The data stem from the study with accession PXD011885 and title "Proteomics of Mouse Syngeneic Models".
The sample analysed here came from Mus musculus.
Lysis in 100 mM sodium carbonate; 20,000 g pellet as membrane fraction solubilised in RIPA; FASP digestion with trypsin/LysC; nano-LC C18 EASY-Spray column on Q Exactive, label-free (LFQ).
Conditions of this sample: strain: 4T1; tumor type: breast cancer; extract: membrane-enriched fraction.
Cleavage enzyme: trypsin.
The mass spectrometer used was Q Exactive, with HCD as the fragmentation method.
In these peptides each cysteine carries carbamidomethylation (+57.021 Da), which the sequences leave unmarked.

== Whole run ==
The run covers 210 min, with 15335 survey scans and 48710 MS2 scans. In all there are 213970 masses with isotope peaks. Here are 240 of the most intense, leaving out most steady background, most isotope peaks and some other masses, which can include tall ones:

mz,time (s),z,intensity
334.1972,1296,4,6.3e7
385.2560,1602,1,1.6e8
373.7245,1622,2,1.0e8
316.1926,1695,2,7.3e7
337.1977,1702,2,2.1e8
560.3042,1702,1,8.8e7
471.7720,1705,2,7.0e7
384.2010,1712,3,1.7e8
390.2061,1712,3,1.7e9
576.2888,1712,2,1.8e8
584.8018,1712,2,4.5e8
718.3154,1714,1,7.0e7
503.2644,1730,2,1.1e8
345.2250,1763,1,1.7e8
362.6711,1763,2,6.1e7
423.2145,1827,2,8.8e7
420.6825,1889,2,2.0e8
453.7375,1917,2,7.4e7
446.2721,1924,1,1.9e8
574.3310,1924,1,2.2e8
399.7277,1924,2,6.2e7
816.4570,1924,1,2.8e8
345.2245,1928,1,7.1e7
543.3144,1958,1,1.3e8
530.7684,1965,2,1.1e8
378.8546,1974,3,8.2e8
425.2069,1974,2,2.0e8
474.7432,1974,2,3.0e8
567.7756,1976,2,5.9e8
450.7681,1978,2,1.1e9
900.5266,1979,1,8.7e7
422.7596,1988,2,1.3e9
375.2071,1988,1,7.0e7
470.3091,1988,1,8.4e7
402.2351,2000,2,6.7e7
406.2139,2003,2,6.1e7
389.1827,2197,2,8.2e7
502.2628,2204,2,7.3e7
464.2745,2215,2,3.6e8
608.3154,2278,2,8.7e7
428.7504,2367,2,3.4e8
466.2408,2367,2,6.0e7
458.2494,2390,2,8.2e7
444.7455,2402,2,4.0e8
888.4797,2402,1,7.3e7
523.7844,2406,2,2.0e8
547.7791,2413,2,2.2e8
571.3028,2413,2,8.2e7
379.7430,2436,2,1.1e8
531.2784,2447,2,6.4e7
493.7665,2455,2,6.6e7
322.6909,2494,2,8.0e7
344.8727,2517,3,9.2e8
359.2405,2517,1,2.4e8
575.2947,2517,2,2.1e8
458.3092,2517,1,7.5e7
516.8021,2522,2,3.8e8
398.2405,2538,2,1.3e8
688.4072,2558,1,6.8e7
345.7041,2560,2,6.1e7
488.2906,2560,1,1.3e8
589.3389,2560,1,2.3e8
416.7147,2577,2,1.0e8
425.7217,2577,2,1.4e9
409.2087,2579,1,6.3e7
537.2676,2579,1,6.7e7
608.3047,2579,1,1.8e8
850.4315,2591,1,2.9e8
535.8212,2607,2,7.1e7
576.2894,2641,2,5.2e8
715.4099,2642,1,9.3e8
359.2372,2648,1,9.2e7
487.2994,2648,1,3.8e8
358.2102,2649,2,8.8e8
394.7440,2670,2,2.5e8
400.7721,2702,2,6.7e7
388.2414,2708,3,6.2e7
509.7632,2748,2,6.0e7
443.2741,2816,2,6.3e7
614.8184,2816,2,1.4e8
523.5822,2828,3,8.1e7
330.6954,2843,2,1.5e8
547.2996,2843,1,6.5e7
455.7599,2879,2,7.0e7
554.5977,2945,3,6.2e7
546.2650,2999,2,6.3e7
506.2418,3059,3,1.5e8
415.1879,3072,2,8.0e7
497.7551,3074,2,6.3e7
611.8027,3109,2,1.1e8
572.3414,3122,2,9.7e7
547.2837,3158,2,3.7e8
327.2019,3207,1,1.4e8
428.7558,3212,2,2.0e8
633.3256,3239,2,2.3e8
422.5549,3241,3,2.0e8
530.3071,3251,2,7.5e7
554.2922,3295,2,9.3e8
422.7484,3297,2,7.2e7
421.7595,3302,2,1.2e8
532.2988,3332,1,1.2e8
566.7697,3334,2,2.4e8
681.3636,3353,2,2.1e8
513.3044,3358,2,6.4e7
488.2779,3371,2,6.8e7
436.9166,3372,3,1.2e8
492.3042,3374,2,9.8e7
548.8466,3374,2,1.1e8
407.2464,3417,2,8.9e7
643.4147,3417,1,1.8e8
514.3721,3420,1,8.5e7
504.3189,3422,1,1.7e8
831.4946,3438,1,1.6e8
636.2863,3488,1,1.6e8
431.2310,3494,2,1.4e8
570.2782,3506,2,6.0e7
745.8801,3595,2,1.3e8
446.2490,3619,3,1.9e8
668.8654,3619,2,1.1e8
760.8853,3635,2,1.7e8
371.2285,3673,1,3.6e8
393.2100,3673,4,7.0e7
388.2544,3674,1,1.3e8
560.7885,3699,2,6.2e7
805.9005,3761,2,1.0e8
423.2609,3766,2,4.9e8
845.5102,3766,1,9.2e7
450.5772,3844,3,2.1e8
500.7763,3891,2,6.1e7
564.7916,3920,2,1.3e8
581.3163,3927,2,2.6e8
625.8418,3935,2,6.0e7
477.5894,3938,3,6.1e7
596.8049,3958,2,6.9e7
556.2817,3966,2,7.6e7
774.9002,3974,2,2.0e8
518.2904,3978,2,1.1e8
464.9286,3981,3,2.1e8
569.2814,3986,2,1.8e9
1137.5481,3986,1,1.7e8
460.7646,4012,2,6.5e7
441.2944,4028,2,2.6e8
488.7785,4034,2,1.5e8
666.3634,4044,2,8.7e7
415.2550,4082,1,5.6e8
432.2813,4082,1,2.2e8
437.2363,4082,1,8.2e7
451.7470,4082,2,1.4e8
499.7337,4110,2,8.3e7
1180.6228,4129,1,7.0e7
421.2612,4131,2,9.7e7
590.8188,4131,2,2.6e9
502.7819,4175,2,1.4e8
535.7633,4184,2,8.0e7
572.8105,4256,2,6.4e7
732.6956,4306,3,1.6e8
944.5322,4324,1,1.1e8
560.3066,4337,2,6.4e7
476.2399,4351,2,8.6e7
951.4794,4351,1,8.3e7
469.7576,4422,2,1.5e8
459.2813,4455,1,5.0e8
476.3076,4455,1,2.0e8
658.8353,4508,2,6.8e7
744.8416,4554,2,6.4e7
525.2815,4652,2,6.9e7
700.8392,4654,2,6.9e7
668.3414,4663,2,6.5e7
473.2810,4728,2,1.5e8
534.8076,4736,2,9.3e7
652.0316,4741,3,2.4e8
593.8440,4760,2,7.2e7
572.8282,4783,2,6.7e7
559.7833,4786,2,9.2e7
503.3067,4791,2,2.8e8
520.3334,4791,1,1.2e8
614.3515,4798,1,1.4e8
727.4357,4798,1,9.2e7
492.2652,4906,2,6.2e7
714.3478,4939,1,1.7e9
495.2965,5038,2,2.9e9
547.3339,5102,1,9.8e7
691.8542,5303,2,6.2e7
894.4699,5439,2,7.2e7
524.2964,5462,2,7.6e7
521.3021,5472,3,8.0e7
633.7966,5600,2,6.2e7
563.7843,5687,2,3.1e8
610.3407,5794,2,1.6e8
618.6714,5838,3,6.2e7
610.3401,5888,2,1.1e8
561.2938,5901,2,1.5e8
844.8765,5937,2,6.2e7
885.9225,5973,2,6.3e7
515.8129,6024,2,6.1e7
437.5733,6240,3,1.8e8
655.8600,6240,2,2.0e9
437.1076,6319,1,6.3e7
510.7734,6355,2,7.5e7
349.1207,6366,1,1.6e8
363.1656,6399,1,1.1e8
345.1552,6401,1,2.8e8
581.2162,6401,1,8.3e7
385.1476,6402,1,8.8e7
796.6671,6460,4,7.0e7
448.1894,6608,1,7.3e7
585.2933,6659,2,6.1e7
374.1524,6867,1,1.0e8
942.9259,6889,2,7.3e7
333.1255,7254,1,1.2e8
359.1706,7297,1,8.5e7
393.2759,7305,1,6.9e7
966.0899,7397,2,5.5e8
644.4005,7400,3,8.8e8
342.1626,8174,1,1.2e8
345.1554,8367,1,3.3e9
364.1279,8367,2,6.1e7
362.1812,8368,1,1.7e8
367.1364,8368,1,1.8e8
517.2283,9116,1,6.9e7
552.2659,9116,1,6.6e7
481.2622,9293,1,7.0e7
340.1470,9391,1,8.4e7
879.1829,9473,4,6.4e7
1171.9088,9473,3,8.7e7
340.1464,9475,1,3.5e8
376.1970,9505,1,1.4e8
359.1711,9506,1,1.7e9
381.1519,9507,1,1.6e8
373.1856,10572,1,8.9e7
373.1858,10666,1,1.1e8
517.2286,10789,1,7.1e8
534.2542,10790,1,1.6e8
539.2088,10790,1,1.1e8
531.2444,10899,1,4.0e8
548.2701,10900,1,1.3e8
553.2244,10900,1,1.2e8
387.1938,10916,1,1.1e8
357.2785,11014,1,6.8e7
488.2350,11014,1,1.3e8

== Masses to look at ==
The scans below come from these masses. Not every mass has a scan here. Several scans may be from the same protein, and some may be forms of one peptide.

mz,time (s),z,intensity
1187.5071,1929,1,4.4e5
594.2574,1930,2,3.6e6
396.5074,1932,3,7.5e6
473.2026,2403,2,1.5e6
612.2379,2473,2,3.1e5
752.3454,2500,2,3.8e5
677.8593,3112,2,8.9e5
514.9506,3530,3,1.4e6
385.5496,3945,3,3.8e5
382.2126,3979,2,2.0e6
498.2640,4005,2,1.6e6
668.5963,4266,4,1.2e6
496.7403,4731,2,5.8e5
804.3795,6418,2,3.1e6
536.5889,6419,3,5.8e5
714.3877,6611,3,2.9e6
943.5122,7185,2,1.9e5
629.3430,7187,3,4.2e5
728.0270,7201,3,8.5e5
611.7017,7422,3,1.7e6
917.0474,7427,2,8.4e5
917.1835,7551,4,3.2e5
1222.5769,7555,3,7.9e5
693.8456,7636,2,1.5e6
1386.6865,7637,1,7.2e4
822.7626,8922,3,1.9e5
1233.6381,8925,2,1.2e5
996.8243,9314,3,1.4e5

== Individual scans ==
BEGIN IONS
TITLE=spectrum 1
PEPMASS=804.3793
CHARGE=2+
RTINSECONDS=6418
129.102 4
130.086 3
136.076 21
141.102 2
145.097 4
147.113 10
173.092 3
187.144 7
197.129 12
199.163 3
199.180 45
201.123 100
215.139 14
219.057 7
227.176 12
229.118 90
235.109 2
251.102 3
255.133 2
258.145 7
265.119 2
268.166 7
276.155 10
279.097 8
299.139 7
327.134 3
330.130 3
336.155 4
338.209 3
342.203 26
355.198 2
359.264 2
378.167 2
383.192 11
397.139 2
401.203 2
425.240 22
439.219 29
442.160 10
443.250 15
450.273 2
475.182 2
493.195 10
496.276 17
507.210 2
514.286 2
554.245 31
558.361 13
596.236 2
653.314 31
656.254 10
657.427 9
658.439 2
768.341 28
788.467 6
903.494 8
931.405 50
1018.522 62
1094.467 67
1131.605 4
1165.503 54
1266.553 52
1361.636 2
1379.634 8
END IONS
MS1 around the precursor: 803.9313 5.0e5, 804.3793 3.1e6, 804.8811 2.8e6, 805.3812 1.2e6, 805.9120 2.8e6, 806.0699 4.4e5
What each peak is: 147.113 [y1] | 276.155 [y2] | 439.219 [y3] | 554.245 [y4] | 653.314 [y5] | 768.341 [y6] | 931.405 [y7] | 1094.467 [y8] | 1165.503 [y9] | 1266.553 [y10] | 1379.634 [y11] | 229.118 [b2] | 342.203 [b3] | 443.250 [b4] | 514.286 [b5] | 129.102 [y1-H2O] | 130.086 [y1-NH3] | 258.145 [y2-H2O] | 1361.636 [y11-H2O] | 425.240 [b4-H2O] | 496.276 [b5-H2O] | 201.123 [a2] | 145.097 [TA-CO internal] | 173.092 [TA internal] | 187.144 [LT-CO internal] | 197.129 [LT-H2O internal] | 199.180 [LL-CO internal] | 215.139 [LT internal] | 227.176 [LL internal] | 235.109 [AY internal] | 251.102 [YD-CO internal] | 279.097 [YD internal] | 299.139 [YY-CO internal] | 327.134 [YY internal] | 330.130 [DVD internal] | 336.155 [TAY internal] | 378.167 [YDV internal] | 442.160 [YYD internal] | 493.195 [YDVD internal] | 507.210 [VDYE internal] | 136.076 [imm. Y]
Putative peptide: DLLTAYYDVDYEK, probability 99%

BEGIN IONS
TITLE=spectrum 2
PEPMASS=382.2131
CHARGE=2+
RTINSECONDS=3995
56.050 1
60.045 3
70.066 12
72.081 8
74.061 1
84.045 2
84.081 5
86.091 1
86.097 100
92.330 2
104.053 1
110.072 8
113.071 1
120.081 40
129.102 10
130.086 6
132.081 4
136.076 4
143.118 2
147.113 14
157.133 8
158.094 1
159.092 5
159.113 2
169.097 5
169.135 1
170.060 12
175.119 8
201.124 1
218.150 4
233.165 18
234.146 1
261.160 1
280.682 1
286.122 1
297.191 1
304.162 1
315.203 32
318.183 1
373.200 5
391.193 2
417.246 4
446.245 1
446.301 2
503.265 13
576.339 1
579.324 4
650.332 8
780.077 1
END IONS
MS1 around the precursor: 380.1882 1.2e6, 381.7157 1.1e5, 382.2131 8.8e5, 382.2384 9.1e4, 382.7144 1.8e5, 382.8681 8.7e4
What each peak is: 147.113 [y1] | 218.150 [y2] | 315.203 [y3] | 446.245 [y4] | 503.265 [y5] | 650.332 [y6] | 261.160 [b2] | 318.183 [b3] | 129.102 [y1-H2O] | 130.086 [y1-NH3] | 201.124 [y2-NH3] | 297.191 [y3-H2O] | 233.165 [a2] | 169.097 [PA internal] | 286.122 [GMP internal] | 70.066 [imm. P] | 84.081 [imm. K-NH3] | 86.097 [imm. L/I] | 104.053 [imm. M] | 120.081 [imm. F]
Putative peptide: LFGMPAK, probability 99%

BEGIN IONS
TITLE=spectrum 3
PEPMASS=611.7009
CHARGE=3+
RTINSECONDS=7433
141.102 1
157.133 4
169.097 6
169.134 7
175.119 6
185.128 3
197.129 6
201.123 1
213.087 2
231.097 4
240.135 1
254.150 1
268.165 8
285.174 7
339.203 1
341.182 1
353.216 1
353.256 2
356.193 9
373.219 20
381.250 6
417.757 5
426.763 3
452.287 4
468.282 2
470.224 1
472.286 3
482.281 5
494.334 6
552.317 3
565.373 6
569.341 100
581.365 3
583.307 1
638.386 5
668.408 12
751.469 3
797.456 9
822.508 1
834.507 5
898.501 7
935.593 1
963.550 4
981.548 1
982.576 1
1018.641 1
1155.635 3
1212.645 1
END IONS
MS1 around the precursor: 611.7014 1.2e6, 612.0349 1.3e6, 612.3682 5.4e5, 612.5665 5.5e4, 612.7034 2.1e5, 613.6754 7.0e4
What each peak is: 175.119 [y1] | 373.219 [y3] | 472.286 [y4] | 569.341 [y5] | 285.174 [y5(2+)] | 668.408 [y6] | 797.456 [y7] | 898.501 [y8] | 1155.635 [y11] | 185.128 [b2] | 353.216 [b4] | 452.287 [b5] | 565.373 [b6] | 822.508 [b9] | 935.593 [b10] | 356.193 [y3-NH3] | 552.317 [y5-NH3] | 157.133 [a2] | 141.102 [AP-CO internal] | 169.097 [AP internal] | 169.134 [VP-CO internal] | 197.129 [VP internal] | 201.123 [LS internal] | 213.087 [TE-H2O internal] | 231.097 [TE internal] | 240.135 [APA internal] | 268.165 [PAV internal] | 339.203 [APAV internal] | 381.250 [PAVL internal] | 494.334 [PAVLL internal] | 581.365 [PAVLLS internal]
Putative peptide: LAPAVLLSGLTEVPVPTR, probability 99%

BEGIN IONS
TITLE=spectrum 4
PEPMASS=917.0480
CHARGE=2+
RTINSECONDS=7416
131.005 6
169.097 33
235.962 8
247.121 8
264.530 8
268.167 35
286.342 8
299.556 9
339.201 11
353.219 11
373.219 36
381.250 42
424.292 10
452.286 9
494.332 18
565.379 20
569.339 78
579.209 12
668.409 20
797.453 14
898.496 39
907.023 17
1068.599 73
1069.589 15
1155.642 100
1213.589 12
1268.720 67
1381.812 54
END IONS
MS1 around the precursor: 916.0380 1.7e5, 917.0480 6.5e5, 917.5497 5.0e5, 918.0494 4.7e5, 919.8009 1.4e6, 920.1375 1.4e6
Same neutral mass as scan 3, at another charge and at about the same time. The peaks in common include that scan's b5, b6, y3, y5, y6, y7, y8 and y11.
What each peak is: 373.219 [y3] | 569.339 [y5] | 668.409 [y6] | 797.453 [y7] | 898.496 [y8] | 1068.599 [y10] | 1155.642 [y11] | 1268.720 [y12] | 1381.812 [y13] | 353.219 [b4] | 452.286 [b5] | 565.379 [b6] | 424.292 [a5] | 169.097 [AP internal] | 268.167 [PAV internal] | 339.201 [APAV internal] | 381.250 [PAVL internal] | 494.332 [PAVLL internal]
Putative peptide: LAPAVLLSGLTEVPVPTR, probability 99%

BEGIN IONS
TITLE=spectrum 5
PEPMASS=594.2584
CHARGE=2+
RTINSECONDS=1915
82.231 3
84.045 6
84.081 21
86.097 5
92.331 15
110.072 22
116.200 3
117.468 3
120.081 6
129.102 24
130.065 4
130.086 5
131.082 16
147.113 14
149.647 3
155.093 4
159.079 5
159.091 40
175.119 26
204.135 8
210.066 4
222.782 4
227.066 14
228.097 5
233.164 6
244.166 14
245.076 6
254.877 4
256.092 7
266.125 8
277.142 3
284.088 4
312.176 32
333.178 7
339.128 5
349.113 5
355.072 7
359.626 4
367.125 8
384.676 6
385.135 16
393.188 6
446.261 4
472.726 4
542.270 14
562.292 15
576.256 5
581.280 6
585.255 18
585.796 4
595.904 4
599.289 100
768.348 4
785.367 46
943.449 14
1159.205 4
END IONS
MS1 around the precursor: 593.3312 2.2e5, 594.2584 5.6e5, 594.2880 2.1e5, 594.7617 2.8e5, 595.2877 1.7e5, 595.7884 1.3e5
What each peak is: 175.119 [y1] | 312.176 [y2] | 542.270 [y4] | 599.289 [y5] | 785.367 [y6] | 393.188 [y6(2+)] | 943.449 [y8] | 245.076 [b2] | 581.280 [y5-H2O] | 768.348 [y6-NH3] | 384.676 [y6-NH3(2+)] | 227.066 [b2-H2O] | 284.088 [b3-H2O] | 385.135 [b4-H2O] | 585.255 [precursor-H2O(2+)] | 84.045 [imm. E-H2O] | 110.072 [imm. H] | 159.091 [imm. W]
Putative peptide: EDGTWGTEHR, probability 99%

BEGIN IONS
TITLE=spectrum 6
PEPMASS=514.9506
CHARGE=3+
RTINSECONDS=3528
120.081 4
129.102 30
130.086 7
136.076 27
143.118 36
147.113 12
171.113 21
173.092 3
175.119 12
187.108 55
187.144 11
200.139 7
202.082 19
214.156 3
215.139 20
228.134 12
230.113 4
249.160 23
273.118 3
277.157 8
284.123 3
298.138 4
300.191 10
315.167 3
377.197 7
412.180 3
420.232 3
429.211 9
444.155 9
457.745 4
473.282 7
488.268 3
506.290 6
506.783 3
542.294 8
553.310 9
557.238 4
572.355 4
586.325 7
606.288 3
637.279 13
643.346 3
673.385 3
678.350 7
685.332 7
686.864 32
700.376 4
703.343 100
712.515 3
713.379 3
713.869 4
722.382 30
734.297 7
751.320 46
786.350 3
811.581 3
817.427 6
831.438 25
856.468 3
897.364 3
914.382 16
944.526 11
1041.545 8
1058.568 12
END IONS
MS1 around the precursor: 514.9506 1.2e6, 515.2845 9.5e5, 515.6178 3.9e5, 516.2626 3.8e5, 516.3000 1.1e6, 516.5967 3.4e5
What each peak is: 147.113 [y1] | 420.232 [y3] | 606.288 [y5] | 703.343 [y6] | 831.438 [y7] | 944.526 [y8] | 1058.568 [y9] | 586.325 [y10(2+)] | 643.346 [y11(2+)] | 686.864 [y12(2+)] | 722.382 [y13(2+)] | 171.113 [b2] | 129.102 [y1-H2O] | 130.086 [y1-NH3] | 685.332 [y6-H2O] | 1041.545 [y9-NH3] | 678.350 [y12-NH3(2+)] | 713.379 [y13-H2O(2+)] | 713.869 [y13-NH3(2+)] | 553.310 [b11-H2O(2+)] | 143.118 [a2] | 200.139 [NL-CO internal] | 202.082 [SN internal] | 228.134 [NL internal] | 273.118 [ASN internal] | 284.123 [PGE internal] | 315.167 [SNL internal] | 429.211 [SNLN internal] | 444.155 [PGEC internal] | 557.238 [PGECL internal]
Putative peptide: VASNLNLKPGECLK, probability 99%

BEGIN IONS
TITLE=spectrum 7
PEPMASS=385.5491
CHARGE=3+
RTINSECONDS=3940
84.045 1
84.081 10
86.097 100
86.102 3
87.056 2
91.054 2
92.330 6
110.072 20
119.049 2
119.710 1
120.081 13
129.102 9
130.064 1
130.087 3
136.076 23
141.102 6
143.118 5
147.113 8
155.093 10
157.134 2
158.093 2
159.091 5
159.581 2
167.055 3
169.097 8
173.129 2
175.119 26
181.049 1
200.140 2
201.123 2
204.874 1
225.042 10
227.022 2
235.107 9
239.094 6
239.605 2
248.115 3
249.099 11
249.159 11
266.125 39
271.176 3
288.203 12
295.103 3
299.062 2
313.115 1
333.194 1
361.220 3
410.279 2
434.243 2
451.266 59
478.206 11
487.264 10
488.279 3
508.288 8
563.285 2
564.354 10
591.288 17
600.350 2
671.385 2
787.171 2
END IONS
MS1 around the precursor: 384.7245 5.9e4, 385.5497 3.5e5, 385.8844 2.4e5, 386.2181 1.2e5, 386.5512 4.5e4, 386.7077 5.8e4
What each peak is: 175.119 [y1] | 288.203 [y2] | 451.266 [y3] | 564.354 [y4] | 266.125 [b2] | 478.206 [b4] | 239.605 [b4(2+)] | 591.288 [b5] | 158.093 [y1-NH3] | 271.176 [y2-NH3] | 434.243 [y3-NH3] | 248.115 [b2-H2O] | 249.099 [b2-NH3] | 84.045 [imm. Q-NH3] | 86.097 [imm. L/I] | 110.072 [imm. H] | 136.076 [imm. Y]
Putative peptide: HQPDLIYLR, probability 99%

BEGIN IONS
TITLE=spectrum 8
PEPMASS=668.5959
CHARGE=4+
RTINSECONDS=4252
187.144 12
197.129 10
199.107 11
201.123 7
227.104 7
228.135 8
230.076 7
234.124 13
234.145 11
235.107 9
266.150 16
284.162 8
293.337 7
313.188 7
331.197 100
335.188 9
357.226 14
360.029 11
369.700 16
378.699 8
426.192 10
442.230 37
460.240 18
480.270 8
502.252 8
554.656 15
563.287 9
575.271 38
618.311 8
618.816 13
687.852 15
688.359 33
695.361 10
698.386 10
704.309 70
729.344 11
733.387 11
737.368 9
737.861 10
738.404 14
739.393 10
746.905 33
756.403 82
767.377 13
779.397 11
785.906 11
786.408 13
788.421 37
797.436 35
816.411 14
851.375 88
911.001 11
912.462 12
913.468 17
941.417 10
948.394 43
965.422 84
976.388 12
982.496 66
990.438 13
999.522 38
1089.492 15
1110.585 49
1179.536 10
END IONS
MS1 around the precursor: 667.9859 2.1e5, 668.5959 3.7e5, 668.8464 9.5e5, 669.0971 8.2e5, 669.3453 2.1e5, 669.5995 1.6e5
What each peak is: 234.145 [y2] | 331.197 [y3] | 460.240 [y4] | 575.271 [y5] | 704.309 [y6] | 851.375 [y7] | 426.192 [y7(2+)] | 965.422 [y8] | 1179.536 [y10] | 201.123 [b2] | 357.226 [b3] | 335.188 [b6(2+)] | 756.403 [b7] | 378.699 [b7(2+)] | 982.496 [b9] | 1110.585 [b10] | 746.905 [b14(2+)] | 797.436 [b15(2+)] | 911.001 [b17(2+)] | 313.188 [y3-H2O] | 442.230 [y4-H2O] | 948.394 [y8-NH3] | 369.700 [b7-H2O(2+)] | 688.359 [b13-H2O(2+)] | 738.404 [b14-NH3(2+)] | 788.421 [b15-H2O(2+)] | 197.129 [PV internal] | 199.107 [PE-CO internal] | 227.104 [PE internal] | 228.135 [IN internal] | 266.150 [PVS-H2O internal] | 284.162 [PVS internal]
Putative peptide: VTRPNTSPEKPVSVTINFEDEPSK, probability 99%

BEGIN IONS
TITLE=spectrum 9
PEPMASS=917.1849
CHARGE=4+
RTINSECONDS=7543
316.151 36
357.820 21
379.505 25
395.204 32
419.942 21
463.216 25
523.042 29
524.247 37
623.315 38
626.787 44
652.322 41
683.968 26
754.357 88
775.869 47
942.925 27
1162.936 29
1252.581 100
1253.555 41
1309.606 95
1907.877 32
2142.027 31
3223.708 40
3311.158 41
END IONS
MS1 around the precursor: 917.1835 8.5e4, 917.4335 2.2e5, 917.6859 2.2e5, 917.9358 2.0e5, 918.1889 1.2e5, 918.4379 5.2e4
What each peak is: 395.204 [y3] | 524.247 [y4] | 623.315 [y5] | 754.357 [y6] | 1252.581 [y10] | 626.787 [y10(2+)] | 1309.606 [y11] | 316.151 [b3] | 463.216 [b4]
Putative peptide: SEVFYPGETVVHGPGEATALEWGPNTWMVEYGR, probability 90%

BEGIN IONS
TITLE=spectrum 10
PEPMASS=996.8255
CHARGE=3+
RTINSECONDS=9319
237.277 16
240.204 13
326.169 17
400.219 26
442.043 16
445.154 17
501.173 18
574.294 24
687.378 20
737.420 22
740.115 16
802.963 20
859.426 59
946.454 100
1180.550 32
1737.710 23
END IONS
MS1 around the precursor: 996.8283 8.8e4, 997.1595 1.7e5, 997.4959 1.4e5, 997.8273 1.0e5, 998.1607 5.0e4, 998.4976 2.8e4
What each peak is: 574.294 [y5] | 687.378 [y6] | 859.426 [y8] | 946.454 [y9] | 1180.550 [y11] | 400.219 [b4] | 326.169 [b3-NH3]
Putative peptide: TLQGLPLDLPLEEEMESFSGDLGNLDR, probability 60%

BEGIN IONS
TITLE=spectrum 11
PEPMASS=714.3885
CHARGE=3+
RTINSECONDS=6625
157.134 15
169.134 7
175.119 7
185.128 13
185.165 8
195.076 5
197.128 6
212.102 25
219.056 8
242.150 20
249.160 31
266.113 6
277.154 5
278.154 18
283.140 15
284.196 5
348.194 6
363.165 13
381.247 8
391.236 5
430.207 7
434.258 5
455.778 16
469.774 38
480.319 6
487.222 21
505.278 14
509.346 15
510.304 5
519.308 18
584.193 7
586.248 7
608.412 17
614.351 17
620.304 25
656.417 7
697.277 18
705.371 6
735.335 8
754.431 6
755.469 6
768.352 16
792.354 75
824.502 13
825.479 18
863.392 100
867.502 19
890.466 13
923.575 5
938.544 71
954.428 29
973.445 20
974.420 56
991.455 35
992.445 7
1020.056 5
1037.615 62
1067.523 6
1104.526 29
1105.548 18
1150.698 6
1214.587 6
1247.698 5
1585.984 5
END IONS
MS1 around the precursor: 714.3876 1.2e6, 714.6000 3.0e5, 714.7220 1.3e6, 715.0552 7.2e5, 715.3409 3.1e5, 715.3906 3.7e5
What each peak is: 278.154 [y2] | 391.236 [y3] | 505.278 [y4] | 620.304 [y5] | 735.335 [y6] | 792.354 [y7] | 863.392 [y8] | 991.455 [y9] | 1104.526 [y10] | 212.102 [b2] | 283.140 [b3] | 430.207 [b4] | 754.431 [b7] | 867.502 [b8] | 434.258 [b8(2+)] | 938.544 [b9] | 469.774 [b9(2+)] | 1037.615 [b10] | 519.308 [b10(2+)] | 1150.698 [b11] | 973.445 [y9-H2O] | 974.420 [y9-NH3] | 487.222 [y9-H2O(2+)] | 195.076 [b2-NH3] | 266.113 [b3-NH3] | 510.304 [b10-H2O(2+)] | 157.134 [LA-CO internal] | 169.134 [PV-CO internal] | 185.128 [LA internal] | 197.128 [PV internal] | 242.150 [IQ internal] | 284.196 [VLA internal] | 381.247 [PVLA internal] | 480.319 [PVLAV internal]
Putative peptide: NPAFKPVLAVIQAGDDNLMK, probability 75%

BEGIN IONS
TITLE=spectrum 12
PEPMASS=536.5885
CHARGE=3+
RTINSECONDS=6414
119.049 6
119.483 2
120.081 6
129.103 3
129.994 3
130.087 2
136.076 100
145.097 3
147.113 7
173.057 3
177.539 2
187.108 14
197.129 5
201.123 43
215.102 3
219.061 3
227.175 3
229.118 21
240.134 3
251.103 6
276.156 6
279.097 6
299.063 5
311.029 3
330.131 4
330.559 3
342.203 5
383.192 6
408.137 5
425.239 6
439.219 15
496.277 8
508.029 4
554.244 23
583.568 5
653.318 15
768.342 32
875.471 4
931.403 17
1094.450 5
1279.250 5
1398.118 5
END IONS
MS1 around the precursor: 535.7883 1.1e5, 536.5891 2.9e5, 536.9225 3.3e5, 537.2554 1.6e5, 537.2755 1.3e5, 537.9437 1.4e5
The same neutral mass as scan 1, at another charge and at about the same time. Recurring here: that scan's b3, y1, y2, y3, y4, y5, y6 and y7.
What each peak is: 147.113 [y1] | 276.156 [y2] | 439.219 [y3] | 554.244 [y4] | 653.318 [y5] | 768.342 [y6] | 931.403 [y7] | 229.118 [b2] | 342.203 [b3] | 129.103 [y1-H2O] | 130.087 [y1-NH3] | 425.239 [b4-H2O] | 496.277 [b5-H2O] | 201.123 [a2] | 187.108 [DV-CO internal] | 215.102 [DV internal] | 227.175 [LL internal] | 251.103 [YD-CO internal] | 279.097 [YD internal] | 330.131 [DVD internal] | 408.137 [DYE internal] | 136.076 [imm. Y]
Putative peptide: DLLTAYYDVDYEK, probability 99%

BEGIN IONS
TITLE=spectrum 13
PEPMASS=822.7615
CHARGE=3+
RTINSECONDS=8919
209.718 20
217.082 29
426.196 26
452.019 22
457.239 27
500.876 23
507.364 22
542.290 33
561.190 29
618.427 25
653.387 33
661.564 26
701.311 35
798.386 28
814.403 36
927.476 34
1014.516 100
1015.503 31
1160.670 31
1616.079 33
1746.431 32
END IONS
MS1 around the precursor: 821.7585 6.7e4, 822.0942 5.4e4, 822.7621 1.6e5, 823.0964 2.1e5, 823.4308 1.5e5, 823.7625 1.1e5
What each peak is: 457.239 [y3] | 701.311 [y5] | 814.403 [y6] | 927.476 [y7] | 1014.516 [y8] | 542.290 [b6] | 426.196 [b5-NH3] | 217.082 [SE internal]
Putative peptide: QGLSGVPILSEEELSLLDEFYK, probability 90%

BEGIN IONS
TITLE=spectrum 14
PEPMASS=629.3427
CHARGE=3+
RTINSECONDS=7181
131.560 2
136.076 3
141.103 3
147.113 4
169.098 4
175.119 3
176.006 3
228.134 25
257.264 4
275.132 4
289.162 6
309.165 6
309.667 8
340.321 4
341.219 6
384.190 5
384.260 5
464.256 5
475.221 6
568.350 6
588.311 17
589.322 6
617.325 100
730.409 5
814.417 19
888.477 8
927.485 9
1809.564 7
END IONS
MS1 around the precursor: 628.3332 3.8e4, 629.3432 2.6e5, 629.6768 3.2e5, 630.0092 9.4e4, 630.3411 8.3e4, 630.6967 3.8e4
What each peak is: 147.113 [y1] | 617.325 [y6] | 309.165 [y6(2+)] | 730.409 [y7] | 888.477 [y9] | 228.134 [b2] | 341.219 [b3] | 568.350 [b5] | 814.417 [b7] | 141.103 [PA-CO internal] | 169.098 [PA internal] | 384.190 [PASQ internal]
Putative peptide: VQLNLMDLASAIPASQSK, probability 99%

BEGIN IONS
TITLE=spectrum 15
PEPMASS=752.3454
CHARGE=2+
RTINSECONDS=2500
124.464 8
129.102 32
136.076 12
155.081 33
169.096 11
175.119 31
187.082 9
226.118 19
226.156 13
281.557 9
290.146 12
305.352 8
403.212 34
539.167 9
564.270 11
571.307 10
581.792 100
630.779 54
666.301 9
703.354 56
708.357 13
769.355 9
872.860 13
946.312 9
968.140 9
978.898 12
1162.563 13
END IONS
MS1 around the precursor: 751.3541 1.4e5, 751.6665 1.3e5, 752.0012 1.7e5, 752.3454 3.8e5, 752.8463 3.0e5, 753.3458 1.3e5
What each peak is: no assignments
Putative peptide: no reliable match

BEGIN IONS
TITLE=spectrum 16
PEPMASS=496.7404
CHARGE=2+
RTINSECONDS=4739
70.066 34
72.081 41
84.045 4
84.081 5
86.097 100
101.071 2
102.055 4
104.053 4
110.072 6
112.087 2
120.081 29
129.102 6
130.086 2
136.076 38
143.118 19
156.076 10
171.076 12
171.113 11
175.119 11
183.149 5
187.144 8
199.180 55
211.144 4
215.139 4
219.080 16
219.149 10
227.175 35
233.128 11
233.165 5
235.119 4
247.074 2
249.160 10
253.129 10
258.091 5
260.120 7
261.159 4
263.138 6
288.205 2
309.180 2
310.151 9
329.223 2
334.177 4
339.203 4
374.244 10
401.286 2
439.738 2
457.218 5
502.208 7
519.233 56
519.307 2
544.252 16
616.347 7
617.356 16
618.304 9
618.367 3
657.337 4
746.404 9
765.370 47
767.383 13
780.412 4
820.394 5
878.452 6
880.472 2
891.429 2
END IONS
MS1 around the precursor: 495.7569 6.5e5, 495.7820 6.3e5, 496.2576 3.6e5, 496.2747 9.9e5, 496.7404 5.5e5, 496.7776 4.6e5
What each peak is: 175.119 [y1] | 288.205 [y2] | 401.286 [y3] | 617.356 [y5] | 309.180 [y5(2+)] | 746.404 [y6] | 247.074 [b2] | 219.080 [a2] | 84.045 [imm. E-H2O] | 86.097 [imm. L/I] | 102.055 [imm. E] | 104.053 [imm. M] | 112.087 [imm. R-NH3]
Putative peptide: DMESELLR, probability 95%

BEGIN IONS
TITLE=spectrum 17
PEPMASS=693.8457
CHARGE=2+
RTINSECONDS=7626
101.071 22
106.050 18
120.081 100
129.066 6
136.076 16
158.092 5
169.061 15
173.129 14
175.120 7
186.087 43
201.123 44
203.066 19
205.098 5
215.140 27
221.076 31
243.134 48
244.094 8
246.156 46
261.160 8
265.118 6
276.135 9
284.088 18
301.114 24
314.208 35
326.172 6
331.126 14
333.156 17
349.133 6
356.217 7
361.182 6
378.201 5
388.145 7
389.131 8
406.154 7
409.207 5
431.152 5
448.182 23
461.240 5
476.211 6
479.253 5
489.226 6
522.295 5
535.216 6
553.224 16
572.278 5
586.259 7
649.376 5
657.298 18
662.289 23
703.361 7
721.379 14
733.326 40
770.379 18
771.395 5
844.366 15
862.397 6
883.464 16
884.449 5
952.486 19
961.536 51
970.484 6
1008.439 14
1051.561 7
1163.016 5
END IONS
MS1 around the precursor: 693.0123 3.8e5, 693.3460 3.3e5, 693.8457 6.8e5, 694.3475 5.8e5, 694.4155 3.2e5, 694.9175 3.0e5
What each peak is: 106.050 [y1] | 221.076 [y2] | 349.133 [y3] | 406.154 [y4] | 553.224 [y5] | 243.134 [b2] | 356.217 [b3] | 721.379 [b6] | 203.066 [y2-H2O] | 331.126 [y3-H2O] | 388.145 [y4-H2O] | 389.131 [y4-NH3] | 535.216 [y5-H2O] | 703.361 [b6-H2O] | 215.140 [a2] | 301.114 [GQD internal] | 333.156 [FGQ internal] | 378.201 [TYL internal] | 448.182 [FGQD internal] | 101.071 [imm. Q] | 120.081 [imm. F] | 136.076 [imm. Y]
Putative peptide: LELTTYLFGQDS, probability 99%
Looks chimeric with: FSDHVALLSVFQAWDDAR [z=3] - 175.120 [y1] | 246.156 [y2] | 361.182 [y3] | 476.211 [y4] | 586.259 [b5] | 657.298 [b6] | 662.289 [y5] | 733.326 [y6] | 770.379 [b7] | 883.464 [b8]

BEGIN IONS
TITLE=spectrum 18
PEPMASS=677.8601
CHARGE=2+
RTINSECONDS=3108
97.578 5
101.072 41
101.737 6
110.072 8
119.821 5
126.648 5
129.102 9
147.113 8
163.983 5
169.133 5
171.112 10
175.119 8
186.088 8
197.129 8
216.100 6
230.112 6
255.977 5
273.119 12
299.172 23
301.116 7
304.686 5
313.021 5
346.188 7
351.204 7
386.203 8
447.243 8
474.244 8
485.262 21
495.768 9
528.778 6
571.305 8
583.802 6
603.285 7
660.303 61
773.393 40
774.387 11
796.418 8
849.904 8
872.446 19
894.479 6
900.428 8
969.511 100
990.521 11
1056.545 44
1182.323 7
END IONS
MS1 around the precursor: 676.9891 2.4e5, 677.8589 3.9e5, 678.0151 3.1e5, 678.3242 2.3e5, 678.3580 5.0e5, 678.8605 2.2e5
What each peak is: 175.119 [y1] | 346.188 [y3] | 474.244 [y4] | 603.285 [y5] | 660.303 [y6] | 773.393 [y7] | 872.446 [y8] | 969.511 [y9] | 485.262 [y9(2+)] | 1056.545 [y10] | 528.778 [y10(2+)] | 171.112 [b2] | 299.172 [b3] | 386.203 [b4] | 583.802 [y11-H2O(2+)] | 169.133 [PV-CO internal] | 186.088 [GQ internal] | 197.129 [PV internal] | 216.100 [QS internal] | 273.119 [GQS internal] | 101.072 [imm. Q]
Putative peptide: LGQSPVLGEQGNR, probability 99%

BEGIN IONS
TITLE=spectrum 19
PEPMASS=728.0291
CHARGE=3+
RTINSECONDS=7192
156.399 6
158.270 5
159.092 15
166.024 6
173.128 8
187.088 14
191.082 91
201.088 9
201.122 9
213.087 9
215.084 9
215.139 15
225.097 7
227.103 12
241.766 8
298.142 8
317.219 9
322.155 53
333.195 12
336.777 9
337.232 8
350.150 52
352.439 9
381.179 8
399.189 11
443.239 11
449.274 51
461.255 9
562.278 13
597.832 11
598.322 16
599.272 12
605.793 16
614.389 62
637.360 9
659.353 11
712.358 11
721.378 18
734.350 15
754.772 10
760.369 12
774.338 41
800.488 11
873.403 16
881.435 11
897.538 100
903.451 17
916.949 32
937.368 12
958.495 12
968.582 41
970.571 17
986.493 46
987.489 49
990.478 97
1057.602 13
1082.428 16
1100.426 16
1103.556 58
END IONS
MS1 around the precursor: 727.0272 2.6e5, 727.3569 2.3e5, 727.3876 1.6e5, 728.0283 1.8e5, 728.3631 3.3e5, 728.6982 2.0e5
What each peak is: 333.195 [y2] | 461.255 [y3] | 903.451 [y7] | 990.478 [y8] | 1103.556 [y9] | 659.353 [y11(2+)] | 760.369 [y13(2+)] | 881.435 [y15(2+)] | 916.949 [y16(2+)] | 350.150 [b2] | 443.239 [y3-H2O] | 322.155 [a2] | 599.272 [FHQW internal] | 159.092 [imm. W]
Putative peptide: YWAEISDTIISGTFHQWK, probability 99%

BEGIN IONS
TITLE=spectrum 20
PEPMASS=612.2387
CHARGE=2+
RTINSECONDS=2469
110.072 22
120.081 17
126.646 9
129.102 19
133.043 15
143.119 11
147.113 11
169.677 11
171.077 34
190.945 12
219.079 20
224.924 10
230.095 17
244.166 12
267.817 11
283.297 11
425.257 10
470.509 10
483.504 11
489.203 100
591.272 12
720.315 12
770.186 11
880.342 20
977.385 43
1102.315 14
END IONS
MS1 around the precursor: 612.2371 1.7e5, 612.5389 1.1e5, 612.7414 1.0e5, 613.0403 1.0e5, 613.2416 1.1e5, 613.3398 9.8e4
What each peak is: 591.272 [y5] | 720.315 [y6] | 880.342 [y7] | 489.203 [y8(2+)] | 219.079 [a2] | 133.043 [imm. C(cam)]
Putative peptide: DMPCEEETGR, probability 90%

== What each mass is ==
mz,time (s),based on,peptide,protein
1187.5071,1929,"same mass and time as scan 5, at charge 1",EDGTWGTEHR,Lgals1
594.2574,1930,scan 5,EDGTWGTEHR,Lgals1
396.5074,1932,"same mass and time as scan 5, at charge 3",EDGTWGTEHR,Lgals1
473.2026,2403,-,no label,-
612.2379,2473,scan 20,DMPCEEETGR,Lamb3
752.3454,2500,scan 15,no label,-
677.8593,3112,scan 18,LGQSPVLGEQGNR,Lamb3
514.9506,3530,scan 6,VASNLNLKPGECLK,Lgals1
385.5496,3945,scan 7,HQPDLIYLR,Slc4a7
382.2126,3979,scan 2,LFGMPAK,Slc4a7 (or a close relative)
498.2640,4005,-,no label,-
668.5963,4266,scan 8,VTRPNTSPEKPVSVTINFEDEPSK,Slc4a7
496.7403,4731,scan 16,DMESELLR,Lamb3
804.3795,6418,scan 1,DLLTAYYDVDYEK,Pdia3
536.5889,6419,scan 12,DLLTAYYDVDYEK,Pdia3
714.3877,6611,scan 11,NPAFKPVLAVIQAGDDNLMK (uncertain),-
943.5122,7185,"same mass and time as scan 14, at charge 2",VQLNLMDLASAIPASQSK,Lamb3
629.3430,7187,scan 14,VQLNLMDLASAIPASQSK,Lamb3
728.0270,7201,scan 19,YWAEISDTIISGTFHQWK,Sigmar1
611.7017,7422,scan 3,LAPAVLLSGLTEVPVPTR,Slc4a7
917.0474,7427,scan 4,LAPAVLLSGLTEVPVPTR,Slc4a7
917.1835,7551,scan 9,SEVFYPGETVVHGPGEATALEWGPNTWMVEYGR,Sigmar1
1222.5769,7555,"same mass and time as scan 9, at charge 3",SEVFYPGETVVHGPGEATALEWGPNTWMVEYGR,Sigmar1
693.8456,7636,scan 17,LELTTYLFGQDS,Sigmar1
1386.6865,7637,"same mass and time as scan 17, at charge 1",LELTTYLFGQDS,Sigmar1
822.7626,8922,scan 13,QGLSGVPILSEEELSLLDEFYK,Caprin1
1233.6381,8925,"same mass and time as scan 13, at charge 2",QGLSGVPILSEEELSLLDEFYK,Caprin1
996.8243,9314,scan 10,TLQGLPLDLPLEEEMESFSGDLGNLDR (uncertain),"Lamb3, if the peptide is right"

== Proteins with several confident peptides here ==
- Scans 2, 3, 4, 7 and 8: 4 peptides of Sodium bicarbonate cotransporter 3 (Slc4a7, Q8BTY2). These scans cover residues 317-334, 844-859 and 1002-1025 of its 1034 residues. 1 of the peptides could also come from a close relative.
- Scans 5 and 6: 2 peptides of Galectin-1 (Lgals1, P16045). These scans cover residues 6-19 and 65-74 of its 135 residues.
- Scans 9, 17 and 19: 3 peptides of Sigma non-opioid intracellular receptor 1 (Sigmar1, O55242). These scans cover residues 120-137, 143-175 and 212-223 of its 223 residues.
- Scans 14, 16, 18 and 20: 4 peptides of Laminin subunit beta-3 (Lamb3, Q61087). These scans cover residues 189-206, 438-447, 1088-1100 and 1124-1131 of its 1168 residues. Scan 10 may belong here too.